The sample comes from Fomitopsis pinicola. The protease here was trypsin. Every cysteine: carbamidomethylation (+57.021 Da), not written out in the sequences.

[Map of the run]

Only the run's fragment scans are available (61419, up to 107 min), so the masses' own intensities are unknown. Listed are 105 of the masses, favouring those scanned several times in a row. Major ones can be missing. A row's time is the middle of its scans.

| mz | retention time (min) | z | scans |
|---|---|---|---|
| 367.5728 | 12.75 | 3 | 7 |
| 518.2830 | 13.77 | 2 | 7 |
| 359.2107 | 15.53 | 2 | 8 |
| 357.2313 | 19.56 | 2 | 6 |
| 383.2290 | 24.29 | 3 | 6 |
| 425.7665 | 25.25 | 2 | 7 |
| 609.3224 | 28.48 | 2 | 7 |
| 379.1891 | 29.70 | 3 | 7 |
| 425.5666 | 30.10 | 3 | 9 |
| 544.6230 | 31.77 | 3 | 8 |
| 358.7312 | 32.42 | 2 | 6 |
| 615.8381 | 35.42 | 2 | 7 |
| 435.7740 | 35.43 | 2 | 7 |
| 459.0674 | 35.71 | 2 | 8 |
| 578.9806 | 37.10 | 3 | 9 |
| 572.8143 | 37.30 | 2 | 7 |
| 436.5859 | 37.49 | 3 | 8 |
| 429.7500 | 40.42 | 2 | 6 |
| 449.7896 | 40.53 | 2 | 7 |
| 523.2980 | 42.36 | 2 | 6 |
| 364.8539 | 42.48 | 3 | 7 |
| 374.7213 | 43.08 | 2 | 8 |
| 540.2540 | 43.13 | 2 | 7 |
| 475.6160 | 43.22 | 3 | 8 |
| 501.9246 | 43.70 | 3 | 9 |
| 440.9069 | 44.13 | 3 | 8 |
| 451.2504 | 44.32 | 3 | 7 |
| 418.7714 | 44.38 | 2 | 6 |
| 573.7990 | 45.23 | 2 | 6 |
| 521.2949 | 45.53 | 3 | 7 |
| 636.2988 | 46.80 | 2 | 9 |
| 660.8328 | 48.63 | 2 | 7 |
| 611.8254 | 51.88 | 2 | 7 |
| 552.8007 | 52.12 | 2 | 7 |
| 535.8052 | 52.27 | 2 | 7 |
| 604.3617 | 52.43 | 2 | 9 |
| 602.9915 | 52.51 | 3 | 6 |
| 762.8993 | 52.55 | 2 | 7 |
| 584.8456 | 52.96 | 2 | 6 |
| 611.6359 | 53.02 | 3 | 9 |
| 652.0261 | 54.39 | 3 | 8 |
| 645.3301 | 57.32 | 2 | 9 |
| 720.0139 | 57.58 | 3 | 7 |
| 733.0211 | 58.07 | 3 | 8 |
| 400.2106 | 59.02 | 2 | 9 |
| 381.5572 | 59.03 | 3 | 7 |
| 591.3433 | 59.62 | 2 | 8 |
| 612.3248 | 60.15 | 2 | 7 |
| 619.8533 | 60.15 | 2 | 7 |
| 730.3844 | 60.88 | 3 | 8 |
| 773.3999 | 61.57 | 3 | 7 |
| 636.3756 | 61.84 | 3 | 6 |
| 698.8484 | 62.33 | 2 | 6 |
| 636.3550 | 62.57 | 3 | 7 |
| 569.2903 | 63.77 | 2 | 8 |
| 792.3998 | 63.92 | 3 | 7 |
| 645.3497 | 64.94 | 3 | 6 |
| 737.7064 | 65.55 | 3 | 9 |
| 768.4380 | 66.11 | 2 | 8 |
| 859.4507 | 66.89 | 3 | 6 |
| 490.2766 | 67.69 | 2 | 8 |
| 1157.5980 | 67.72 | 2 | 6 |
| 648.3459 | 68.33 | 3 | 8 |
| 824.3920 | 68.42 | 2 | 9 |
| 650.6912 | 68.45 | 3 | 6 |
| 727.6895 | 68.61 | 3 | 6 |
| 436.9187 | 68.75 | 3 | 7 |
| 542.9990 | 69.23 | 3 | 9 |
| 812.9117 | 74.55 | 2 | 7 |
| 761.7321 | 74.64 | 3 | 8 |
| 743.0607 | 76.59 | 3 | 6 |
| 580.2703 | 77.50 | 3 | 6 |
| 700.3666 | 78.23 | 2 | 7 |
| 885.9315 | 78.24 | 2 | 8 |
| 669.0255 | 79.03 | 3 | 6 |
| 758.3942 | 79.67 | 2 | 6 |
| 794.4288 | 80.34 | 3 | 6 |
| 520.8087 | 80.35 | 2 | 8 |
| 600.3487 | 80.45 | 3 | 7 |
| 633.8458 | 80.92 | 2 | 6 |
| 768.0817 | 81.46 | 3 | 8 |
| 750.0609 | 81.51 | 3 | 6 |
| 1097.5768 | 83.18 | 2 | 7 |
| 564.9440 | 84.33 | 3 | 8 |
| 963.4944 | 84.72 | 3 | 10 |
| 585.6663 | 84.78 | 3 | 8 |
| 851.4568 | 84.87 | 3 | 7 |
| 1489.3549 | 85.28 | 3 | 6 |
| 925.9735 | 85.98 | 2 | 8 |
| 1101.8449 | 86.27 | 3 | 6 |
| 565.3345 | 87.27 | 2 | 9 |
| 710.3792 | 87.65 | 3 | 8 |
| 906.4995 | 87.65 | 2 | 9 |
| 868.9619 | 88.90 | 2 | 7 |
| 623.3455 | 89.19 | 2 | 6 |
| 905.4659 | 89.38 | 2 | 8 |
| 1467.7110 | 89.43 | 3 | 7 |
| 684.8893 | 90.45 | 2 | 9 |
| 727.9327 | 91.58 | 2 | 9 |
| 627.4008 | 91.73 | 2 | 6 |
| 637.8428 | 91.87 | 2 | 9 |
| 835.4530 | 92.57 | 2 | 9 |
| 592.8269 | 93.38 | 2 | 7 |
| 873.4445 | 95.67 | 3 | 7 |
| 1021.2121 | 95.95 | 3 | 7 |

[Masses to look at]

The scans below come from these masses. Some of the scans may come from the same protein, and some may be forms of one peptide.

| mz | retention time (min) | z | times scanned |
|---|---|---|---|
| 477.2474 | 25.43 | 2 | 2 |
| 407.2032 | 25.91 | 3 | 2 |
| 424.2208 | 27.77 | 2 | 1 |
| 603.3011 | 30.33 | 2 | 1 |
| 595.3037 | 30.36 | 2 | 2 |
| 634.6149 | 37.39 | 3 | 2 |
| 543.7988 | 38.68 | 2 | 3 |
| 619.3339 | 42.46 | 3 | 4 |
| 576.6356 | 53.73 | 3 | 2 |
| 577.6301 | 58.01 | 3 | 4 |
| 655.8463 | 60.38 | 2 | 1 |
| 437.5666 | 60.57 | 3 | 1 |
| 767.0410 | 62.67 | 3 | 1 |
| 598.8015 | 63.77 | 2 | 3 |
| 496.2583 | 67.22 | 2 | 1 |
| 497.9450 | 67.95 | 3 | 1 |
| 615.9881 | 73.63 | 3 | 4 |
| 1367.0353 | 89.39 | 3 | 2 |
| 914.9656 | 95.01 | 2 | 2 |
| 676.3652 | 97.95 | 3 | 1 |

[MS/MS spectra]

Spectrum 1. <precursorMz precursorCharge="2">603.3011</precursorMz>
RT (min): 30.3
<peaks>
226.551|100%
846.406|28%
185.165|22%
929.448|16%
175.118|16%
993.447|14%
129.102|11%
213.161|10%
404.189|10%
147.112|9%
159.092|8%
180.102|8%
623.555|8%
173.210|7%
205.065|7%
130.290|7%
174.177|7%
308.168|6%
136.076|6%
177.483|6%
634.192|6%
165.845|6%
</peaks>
Interpretation: VIM(ox)GSANINDR 0.90
Ion assignments:
ion	m/z
y1	175.118
a2	185.165
b2	213.161
y3	404.189
y8	846.406
y9-CH4SO	929.448
y9	993.447

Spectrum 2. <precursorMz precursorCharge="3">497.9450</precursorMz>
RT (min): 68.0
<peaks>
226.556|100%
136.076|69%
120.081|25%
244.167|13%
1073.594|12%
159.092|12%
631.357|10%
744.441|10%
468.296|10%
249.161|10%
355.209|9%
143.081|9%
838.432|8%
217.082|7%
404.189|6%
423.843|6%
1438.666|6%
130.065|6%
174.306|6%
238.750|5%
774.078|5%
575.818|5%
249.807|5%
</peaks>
Interpretation: AAYISELLYIHAK 0.99
Ion assignments:
ion	m/z
imm. Y	136.076
b2	143.081
y3	355.209
y4	468.296
y5	631.357
y6	744.441
y9	1073.594

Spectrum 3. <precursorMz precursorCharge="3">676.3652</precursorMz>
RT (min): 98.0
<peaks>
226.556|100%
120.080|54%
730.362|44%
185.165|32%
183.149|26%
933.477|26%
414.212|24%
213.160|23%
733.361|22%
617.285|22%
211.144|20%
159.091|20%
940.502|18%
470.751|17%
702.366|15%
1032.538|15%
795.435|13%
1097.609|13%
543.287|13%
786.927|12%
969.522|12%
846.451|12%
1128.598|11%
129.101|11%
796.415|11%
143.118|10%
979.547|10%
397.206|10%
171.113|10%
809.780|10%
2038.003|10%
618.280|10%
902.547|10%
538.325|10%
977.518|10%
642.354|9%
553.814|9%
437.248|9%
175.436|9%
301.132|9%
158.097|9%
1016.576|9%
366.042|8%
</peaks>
Interpretation: IVADPLADVTVSLWNNTAK 0.90
Ion assignments:
ion	m/z
y1-H2O	129.101
imm. W	159.091
a2	185.165
b2	213.160
internal ADPL	397.206
internal LWN	414.212
y6	733.361
b8	795.435
y7	846.451
y8	933.477
b10-H2O	977.518
y9	1032.538

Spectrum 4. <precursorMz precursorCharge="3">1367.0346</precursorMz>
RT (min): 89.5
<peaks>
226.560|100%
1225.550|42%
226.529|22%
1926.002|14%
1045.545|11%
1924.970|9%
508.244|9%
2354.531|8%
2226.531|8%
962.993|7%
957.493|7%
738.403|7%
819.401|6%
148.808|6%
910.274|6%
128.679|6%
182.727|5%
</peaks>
Interpretation: VYVGRDEEYNPPTETIVVLPTGGLVDQLSASGQQPELK 0.60
Ion assignments:
ion	m/z
b7	819.401
y9	957.493
y19²⁺	962.993
b10	1225.550
y19	1924.970

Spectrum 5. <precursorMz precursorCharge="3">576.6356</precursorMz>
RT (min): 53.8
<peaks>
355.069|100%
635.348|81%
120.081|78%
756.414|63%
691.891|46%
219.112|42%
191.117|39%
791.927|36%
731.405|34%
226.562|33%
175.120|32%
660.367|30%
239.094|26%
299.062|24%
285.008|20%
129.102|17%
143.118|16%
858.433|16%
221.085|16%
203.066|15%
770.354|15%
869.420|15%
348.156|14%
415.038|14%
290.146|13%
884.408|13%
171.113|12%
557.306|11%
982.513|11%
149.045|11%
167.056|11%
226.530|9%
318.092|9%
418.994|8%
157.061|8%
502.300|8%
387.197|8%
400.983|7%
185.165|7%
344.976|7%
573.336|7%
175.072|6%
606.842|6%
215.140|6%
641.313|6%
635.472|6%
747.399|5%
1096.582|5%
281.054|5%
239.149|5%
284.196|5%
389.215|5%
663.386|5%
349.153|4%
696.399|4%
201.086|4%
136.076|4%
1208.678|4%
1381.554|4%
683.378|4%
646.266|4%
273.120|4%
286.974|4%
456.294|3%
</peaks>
Interpretation: SDDPVKNQIASALVDR 0.99
Ion assignments:
ion	m/z
a2	175.072
y1	175.120
b2	203.066
y2-NH3	273.120
y2	290.146
b3	318.092
y3	389.215
y4	502.300
y5	573.336
y6	660.367
y7	731.405
b8	884.408

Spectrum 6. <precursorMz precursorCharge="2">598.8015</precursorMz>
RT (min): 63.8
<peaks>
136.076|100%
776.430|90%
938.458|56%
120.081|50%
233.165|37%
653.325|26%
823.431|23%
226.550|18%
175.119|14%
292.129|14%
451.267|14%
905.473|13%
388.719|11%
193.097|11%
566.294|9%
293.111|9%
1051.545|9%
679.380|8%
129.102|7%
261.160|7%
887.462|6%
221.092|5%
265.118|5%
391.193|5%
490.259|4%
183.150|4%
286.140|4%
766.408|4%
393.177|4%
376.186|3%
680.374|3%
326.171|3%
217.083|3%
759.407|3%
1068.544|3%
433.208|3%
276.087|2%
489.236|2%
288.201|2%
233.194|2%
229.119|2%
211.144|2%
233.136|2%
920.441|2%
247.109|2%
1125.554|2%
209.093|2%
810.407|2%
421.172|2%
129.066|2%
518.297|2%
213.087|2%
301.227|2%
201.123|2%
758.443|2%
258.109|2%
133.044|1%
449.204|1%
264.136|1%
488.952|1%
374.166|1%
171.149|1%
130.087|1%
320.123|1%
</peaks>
Interpretation: AGYEPLDYIR 0.99
Ion assignments:
ion	m/z
b2	129.066
imm. Y	136.076
y1	175.119
internal PL-CO	183.150
internal GY-CO	193.097
internal LD-CO	201.123
internal PL	211.144
internal GY	221.092
internal LD	229.119
a3	264.136
internal YE-CO	265.118
y2	288.201
b3	292.129
internal YE	293.111
internal PLD	326.171
y6²⁺	388.719
a4	393.177
b4	421.172
y3	451.267
internal PLDY	489.236
y4	566.294
y5	679.380
y6-NH3	759.407
y6	776.430
y7-H2O	887.462
y7	905.473
y8	1068.544
y9	1125.554

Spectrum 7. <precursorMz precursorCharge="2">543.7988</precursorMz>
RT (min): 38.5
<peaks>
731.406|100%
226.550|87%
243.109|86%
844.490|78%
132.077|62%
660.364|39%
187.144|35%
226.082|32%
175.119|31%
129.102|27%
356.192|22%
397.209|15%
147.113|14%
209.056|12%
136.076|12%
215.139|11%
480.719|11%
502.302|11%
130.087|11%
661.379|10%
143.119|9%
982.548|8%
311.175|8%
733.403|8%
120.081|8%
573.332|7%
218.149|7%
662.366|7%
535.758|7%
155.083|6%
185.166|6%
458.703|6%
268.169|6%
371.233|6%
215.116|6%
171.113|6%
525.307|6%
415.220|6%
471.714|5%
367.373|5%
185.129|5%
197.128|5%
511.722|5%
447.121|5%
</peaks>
Against scan 5, the neutral mass is about 641.30 Da lighter. The peaks in common include scan 5's y1, y4, y5, y6 and y7. Moved by the same mass: that scan's b8 to 243.109 (b2 here).
Interpretation: NQIASALVDR 0.99
Ion assignments:
ion	m/z
y1	175.119
internal IA	185.129
a2	215.116
b2-NH3	226.082
b2	243.109
b3	356.192
y4	502.302
y5	573.332
y6	660.364
y7	731.406
y8	844.490

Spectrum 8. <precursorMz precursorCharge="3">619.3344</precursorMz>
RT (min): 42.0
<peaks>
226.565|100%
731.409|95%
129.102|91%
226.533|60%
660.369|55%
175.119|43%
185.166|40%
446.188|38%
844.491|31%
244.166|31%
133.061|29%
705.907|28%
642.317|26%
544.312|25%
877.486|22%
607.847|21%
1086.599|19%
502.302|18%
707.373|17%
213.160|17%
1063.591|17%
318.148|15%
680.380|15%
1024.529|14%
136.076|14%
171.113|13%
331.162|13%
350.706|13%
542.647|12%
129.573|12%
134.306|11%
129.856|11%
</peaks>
Against scan 5, the neutral mass is about 128.10 Da heavier. The peaks in common include that scan's y1, y4, y6 and y7. Moved by the same mass: scan 5's b2 to 331.162 (b3 here), b3 to 446.188 (b4 here).
Interpretation: KSDDPVKNQIASALVDR 0.99
Ion assignments:
ion	m/z
y1	175.119
internal LV-CO	185.166
internal LV	213.160
b3	331.162
b4	446.188
y4	502.302
y11²⁺	607.847
b6	642.317
y6	660.369
y13²⁺	705.907
y7	731.409
y8	844.491
y10	1086.599

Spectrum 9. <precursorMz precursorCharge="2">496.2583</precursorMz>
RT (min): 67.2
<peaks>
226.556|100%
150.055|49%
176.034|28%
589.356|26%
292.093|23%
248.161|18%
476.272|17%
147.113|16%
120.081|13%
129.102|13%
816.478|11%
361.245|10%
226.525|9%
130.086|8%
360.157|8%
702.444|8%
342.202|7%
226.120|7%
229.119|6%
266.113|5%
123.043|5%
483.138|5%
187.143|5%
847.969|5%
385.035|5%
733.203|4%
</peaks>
Interpretation: LDWTDLTK 0.95
Ion assignments:
ion	m/z
y1-H2O	129.102
y1-NH3	130.086
y1	147.113
b2	229.119
y2	248.161
y3	361.245
y4	476.272

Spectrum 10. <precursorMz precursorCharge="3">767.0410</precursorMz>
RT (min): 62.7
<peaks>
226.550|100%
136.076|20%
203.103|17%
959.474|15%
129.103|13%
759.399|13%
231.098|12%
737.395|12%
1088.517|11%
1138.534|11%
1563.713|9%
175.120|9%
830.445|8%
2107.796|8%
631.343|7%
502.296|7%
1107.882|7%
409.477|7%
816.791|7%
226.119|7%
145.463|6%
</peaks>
Interpretation: TETYKLPQSYEEAQEIVDR 0.99
Ion assignments:
ion	m/z
imm. Y	136.076
y1	175.120
a2	203.103
internal PQ	226.119
b2	231.098
y4	502.296
y5	631.343
y6	759.399
y7	830.445
y8	959.474
y9	1088.517
y13	1563.713

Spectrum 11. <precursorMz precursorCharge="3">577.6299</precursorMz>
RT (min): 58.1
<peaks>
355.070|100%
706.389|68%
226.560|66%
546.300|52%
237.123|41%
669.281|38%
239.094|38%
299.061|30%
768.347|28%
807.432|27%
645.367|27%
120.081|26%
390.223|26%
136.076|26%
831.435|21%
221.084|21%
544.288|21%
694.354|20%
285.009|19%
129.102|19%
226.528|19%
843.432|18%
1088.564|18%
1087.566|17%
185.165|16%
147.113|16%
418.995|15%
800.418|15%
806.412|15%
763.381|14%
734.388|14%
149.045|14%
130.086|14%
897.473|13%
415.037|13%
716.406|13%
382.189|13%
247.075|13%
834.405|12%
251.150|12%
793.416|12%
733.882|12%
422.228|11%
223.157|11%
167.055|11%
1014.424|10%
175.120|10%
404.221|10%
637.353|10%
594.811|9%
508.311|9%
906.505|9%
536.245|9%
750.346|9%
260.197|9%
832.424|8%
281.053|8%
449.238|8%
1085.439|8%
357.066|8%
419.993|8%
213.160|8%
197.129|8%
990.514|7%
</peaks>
Interpretation: TYDRINAPYETFIK 0.99
Ion assignments:
ion	m/z
imm. F	120.081
y1-H2O	129.102
y1-NH3	130.086
imm. Y	136.076
y1	147.113
a2	237.123
y2	260.197
b6²⁺	382.189
y7²⁺	449.238
y4	508.311
b4	536.245
y5	637.353
y12²⁺	733.882
y12²⁺ 13C	734.388
b6	763.381
y6	800.418
y13-H2O²⁺	806.412
b7	834.405
y7	897.473
Looks chimeric with: HTDSIDVMDAVGSNIR (3+), giving y1 175.120, y5 546.300, y6 645.367, b6 669.281, y7 716.406, b7 768.347, y8 831.435, b9 1014.424

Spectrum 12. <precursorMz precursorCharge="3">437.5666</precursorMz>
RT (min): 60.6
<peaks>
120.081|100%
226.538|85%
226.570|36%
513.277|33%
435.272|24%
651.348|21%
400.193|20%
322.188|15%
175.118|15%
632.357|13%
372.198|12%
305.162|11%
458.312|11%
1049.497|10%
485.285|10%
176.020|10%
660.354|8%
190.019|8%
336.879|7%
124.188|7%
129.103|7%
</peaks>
Interpretation: NREIFSEIFR 0.99
Ion assignments:
ion	m/z
imm. F	120.081
y1	175.118
y2-NH3	305.162
y2	322.188
a3	372.198
b3	400.193
y3	435.272
a4	485.285
b4	513.277
a5	632.357
y5	651.348
b5	660.354

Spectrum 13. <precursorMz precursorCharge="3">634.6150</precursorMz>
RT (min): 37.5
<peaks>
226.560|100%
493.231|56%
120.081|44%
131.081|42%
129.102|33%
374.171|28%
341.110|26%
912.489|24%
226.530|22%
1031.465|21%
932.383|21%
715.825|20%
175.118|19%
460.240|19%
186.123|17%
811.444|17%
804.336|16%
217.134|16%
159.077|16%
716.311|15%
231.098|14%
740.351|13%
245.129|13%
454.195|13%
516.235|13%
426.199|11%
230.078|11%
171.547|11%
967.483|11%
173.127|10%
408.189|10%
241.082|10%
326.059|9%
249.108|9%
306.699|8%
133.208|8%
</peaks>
Interpretation: EGGDIADNVVQHTM(ox)EDR 0.90
Ion assignments:
ion	m/z
a2	159.077
y1	175.118
internal GGD	230.078
b4-H2O	341.110
b5-H2O	454.195
y8²⁺	516.235
y12²⁺	715.825
y6	804.336
y8	1031.465

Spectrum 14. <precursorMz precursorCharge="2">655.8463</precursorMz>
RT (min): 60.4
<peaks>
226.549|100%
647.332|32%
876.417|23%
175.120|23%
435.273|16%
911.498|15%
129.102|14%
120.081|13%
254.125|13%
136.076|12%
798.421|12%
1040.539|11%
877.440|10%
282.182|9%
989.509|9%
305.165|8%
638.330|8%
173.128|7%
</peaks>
Interpretation: NREIFSEIFR 0.99
Ion assignments:
ion	m/z
imm. F	120.081
y1	175.120
b2-NH3	254.125
y2-NH3	305.165
y3	435.273
p-NH3²⁺	647.332
y6	798.421
b7	876.417
y7	911.498
b8	989.509
y8	1040.539

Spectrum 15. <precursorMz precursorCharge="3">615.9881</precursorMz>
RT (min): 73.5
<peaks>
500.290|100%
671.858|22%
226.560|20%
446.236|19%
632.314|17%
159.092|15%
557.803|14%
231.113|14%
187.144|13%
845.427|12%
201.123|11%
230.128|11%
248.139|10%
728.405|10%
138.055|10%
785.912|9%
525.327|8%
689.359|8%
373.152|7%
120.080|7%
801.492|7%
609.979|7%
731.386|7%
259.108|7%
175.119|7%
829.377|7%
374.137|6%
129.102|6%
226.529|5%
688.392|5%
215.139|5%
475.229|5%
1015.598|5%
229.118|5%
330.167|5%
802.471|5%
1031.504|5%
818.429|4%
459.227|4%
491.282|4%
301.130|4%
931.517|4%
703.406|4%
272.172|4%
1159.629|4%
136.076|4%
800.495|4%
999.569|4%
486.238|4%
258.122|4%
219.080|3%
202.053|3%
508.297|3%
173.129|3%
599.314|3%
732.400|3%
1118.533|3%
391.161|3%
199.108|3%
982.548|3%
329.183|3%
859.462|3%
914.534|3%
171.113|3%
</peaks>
Interpretation: QFDILDDPTLYPRPR 0.99
Ion assignments:
ion	m/z
imm. F	120.080
imm. Y	136.076
internal PT-CO	171.113
y1	175.119
internal TL-CO	187.144
internal PT	199.108
internal TL	215.139
internal DI	229.118
a2	248.139
b2-H2O	258.122
b2-NH3	259.108
y2	272.172
b3-H2O	373.152
b3-NH3	374.137
b3	391.161
b4-H2O	486.238
y8-H2O²⁺	491.282
y8²⁺	500.290
y4-NH3	508.297
y4	525.327
y9²⁺	557.803
b5-H2O	599.314
p-H2O³⁺	609.979
y11²⁺	671.858
y5	688.392
y12²⁺	728.405
y13²⁺	785.912
b7-H2O	829.377
y14²⁺	859.462
y8-NH3	982.548
y8	999.569
Looks chimeric with: LSWNVWPSSR (2+), giving b2 201.123, y4 446.236, y5 632.314, y6 731.386, y7 845.427, y8 1031.504, y9 1118.533

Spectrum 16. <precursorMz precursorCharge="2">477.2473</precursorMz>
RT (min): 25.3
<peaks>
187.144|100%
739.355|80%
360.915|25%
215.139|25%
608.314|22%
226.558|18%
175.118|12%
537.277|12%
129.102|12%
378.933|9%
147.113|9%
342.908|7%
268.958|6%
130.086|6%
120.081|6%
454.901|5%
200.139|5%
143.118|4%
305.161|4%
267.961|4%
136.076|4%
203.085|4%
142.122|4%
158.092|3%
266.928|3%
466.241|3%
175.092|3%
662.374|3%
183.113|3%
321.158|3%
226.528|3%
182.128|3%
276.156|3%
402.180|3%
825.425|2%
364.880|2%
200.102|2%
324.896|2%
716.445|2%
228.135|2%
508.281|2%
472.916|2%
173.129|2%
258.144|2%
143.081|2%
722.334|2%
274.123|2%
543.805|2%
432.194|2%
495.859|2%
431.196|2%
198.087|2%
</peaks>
Interpretation: TIMAAQYR 0.99
Ion assignments:
ion	m/z
imm. Y	136.076
internal AA	143.081
y1-NH3	158.092
y1	175.118
a2	187.144
internal AQ	200.102
internal MA	203.085
b2	215.139
internal MAA	274.123
y2-NH3	321.158
internal MAAQ	402.180
y3	466.241
y4	537.277
y5	608.314
y6-NH3	722.334
y6	739.355

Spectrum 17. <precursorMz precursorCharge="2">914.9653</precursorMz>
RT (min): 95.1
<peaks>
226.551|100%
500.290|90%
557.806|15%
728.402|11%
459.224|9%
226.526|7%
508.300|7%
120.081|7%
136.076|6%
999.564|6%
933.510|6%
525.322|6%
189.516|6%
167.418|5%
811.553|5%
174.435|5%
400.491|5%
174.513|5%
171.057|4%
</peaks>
Relative to scan 15, the neutral mass is about 17.03 Da lighter. Shared peaks include scan 15's y4, y8, y8²⁺, y9²⁺ and y12²⁺.
Interpretation: (pyro)-QFDILDDPTLYPRPR 0.90
Ion assignments:
ion	m/z
imm. F	120.081
imm. Y	136.076
y8²⁺	500.290
y4-NH3	508.300
y4	525.322
y9²⁺	557.806
y12²⁺	728.402
y8	999.564

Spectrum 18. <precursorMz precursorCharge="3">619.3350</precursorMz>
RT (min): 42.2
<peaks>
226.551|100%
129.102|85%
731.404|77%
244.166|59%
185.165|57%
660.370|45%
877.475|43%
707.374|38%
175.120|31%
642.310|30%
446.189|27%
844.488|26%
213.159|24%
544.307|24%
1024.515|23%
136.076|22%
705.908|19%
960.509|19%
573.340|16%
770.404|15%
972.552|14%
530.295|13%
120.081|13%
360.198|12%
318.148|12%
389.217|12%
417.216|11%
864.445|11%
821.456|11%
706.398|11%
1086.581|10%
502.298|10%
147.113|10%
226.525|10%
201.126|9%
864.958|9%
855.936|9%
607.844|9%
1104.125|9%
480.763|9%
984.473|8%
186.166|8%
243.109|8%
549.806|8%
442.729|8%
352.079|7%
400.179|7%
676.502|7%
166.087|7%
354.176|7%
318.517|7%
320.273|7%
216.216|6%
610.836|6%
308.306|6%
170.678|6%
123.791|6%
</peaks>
The same precursor as scan 8 and at about the same time. The peaks in common include that scan's y1, y4, y6, y7, y8, y10, y11²⁺ and y13²⁺.
Interpretation: KSDDPVKNQIASALVDR 0.99
Ion assignments:
ion	m/z
b3²⁺	166.087
y1	175.120
y3	389.217
b8²⁺	442.729
b4	446.189
y4	502.298
y5	573.340
y11²⁺	607.844
b6	642.310
y6	660.370
y13²⁺	705.908
y7	731.404
b7	770.404
y8	844.488
y16-NH3²⁺	855.936
y16²⁺	864.445
y9	972.552
y10	1086.581
Looks chimeric with: IVM(ox)GLYGGSVPK (2+), giving y1 147.113, b2 213.159, y2 244.166, b3 360.198, b4 417.216, y6 544.307, y7 707.374, y9 877.475, y10 1024.515

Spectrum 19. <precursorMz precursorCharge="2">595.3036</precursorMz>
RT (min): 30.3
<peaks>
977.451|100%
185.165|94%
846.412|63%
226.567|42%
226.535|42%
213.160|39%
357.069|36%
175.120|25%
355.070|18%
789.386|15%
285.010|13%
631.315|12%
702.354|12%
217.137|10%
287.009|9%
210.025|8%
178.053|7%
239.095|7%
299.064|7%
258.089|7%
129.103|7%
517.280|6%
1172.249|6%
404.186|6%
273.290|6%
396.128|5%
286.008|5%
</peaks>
Against scan 1, this peptide measures about 16.00 Da lighter. The peaks in common include that scan's b2, y1, y3 and y8. Moved by the same mass: scan 1's y9 to 977.451.
Interpretation: VIMGSANINDR 0.99
Ion assignments:
ion	m/z
y1	175.120
a2	185.165
b2	213.160
y3	404.186
y4	517.280
y5	631.315
y6	702.354
y7	789.386
y8	846.412
y9	977.451

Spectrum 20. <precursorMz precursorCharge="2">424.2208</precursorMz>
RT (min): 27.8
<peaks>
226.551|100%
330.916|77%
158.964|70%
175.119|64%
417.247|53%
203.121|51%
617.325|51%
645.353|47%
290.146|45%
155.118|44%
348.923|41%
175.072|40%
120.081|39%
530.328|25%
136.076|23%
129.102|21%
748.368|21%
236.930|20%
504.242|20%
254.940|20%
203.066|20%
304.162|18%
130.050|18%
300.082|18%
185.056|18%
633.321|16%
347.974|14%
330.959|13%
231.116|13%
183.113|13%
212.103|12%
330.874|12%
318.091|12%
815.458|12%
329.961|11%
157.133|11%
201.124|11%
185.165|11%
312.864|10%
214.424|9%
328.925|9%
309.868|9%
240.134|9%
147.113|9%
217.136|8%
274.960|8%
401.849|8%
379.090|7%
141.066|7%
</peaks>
Interpretation: VMIVDDR 0.98
Ion assignments:
ion	m/z
y1	175.119
a2	203.121
b2	231.116
y2	290.146
y4	504.242
y5	617.325
y6	748.368
Looks chimeric with: DSDILER (2+), giving b2 203.066, y2 304.162, b3 318.091, y3 417.247, y4 530.328, y5 645.353

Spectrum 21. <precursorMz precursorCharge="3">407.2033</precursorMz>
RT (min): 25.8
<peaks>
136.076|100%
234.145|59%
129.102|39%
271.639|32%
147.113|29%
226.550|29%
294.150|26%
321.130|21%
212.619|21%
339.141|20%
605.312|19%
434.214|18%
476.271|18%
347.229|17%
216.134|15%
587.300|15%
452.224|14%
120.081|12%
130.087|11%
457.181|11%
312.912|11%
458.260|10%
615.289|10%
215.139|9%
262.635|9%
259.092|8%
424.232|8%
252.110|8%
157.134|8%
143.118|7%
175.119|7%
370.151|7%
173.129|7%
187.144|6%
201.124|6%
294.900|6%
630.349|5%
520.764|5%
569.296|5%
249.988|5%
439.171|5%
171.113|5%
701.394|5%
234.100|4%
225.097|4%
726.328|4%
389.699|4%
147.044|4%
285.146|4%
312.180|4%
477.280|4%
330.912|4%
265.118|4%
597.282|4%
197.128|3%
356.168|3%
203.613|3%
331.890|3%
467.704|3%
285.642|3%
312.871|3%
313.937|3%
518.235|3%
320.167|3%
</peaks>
Interpretation: GGHSIYEEISK 0.99
Ion assignments:
ion	m/z
y1-H2O	129.102
y1-NH3	130.087
imm. Y	136.076
y1	147.113
internal SI-CO	173.129
internal SI	201.124
y2-H2O	216.134
internal HS	225.097
b3-H2O	234.100
y2	234.145
b3	252.110
internal EE	259.092
b4-H2O	321.130
b4	339.141
y3	347.229
a5	424.232
b5-H2O	434.214
b5	452.224
y4-H2O	458.260
y4	476.271
y5-H2O	587.300
b6-H2O	597.282
y5	605.312
b6	615.289

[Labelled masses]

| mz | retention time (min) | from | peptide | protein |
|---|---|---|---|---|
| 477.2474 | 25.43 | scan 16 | TIMAAQYR | Phospholipase (S8ER13) |
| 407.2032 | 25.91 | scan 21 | GGHSIYEEISK | Phospholipase (S8ER13) |
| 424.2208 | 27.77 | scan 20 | VMIVDDR | Phospholipase (S8ER13) |
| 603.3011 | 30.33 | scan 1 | VIM(ox)GSANINDR | Phospholipase (S8ER13) |
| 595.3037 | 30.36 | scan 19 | VIMGSANINDR | Phospholipase (S8ER13) |
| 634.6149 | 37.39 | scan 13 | EGGDIADNVVQHTM(ox)EDR | Phospholipase (S8ER13) |
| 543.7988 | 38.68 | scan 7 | NQIASALVDR | Phospholipase (S8ER13) |
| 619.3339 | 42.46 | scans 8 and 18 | KSDDPVKNQIASALVDR | Phospholipase (S8ER13) |
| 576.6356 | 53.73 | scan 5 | SDDPVKNQIASALVDR | Phospholipase (S8ER13) |
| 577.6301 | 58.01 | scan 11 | TYDRINAPYETFIK | Phospholipase (S8ER13) |
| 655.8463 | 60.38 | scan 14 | NREIFSEIFR | Phospholipase (S8ER13) |
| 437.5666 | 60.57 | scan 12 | NREIFSEIFR | Phospholipase (S8ER13) |
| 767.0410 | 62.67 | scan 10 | TETYKLPQSYEEAQEIVDR | Phospholipase (S8ER13) |
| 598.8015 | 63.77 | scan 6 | AGYEPLDYIR | Phospholipase (S8ER13) |
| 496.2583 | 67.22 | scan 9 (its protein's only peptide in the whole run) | LDWTDLTK | F-box domain-containing protein (A0A165SPM5) (rests on one peptide) |
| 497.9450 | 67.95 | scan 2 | AAYISELLYIHAK | Phospholipase (S8ER13) |
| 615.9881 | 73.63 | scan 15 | QFDILDDPTLYPRPR | Phospholipase (S8ER13) |
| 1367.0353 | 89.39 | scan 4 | VYVGRDEEYNPPTETIVVLPTGGLVDQLSASGQQPELK (uncertain) | Phospholipase (S8ER13), if the peptide is right |
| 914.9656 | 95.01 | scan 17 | (pyro)-QFDILDDPTLYPRPR | Phospholipase (S8ER13) |
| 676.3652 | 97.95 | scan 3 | IVADPLADVTVSLWNNTAK | Phospholipase (S8ER13) |

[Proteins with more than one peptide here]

- Scans 1, 2, 3, 5, 6, 7, 8, 10, 11, 12, 13, 14, 15, 16, 17, 18, 19, 20 and 21: 15 peptides of Phospholipase (FOMPIDRAFT_1039435, S8ER13, Fomitopsis schrenkii). These scans cover residues 343-357, 410-426, 478-485, 490-510, 516-529, 587-605, 615-631, 648-667, 669-679, 763-781 and 783-792 of its 868 residues. Scan 4 may belong here too.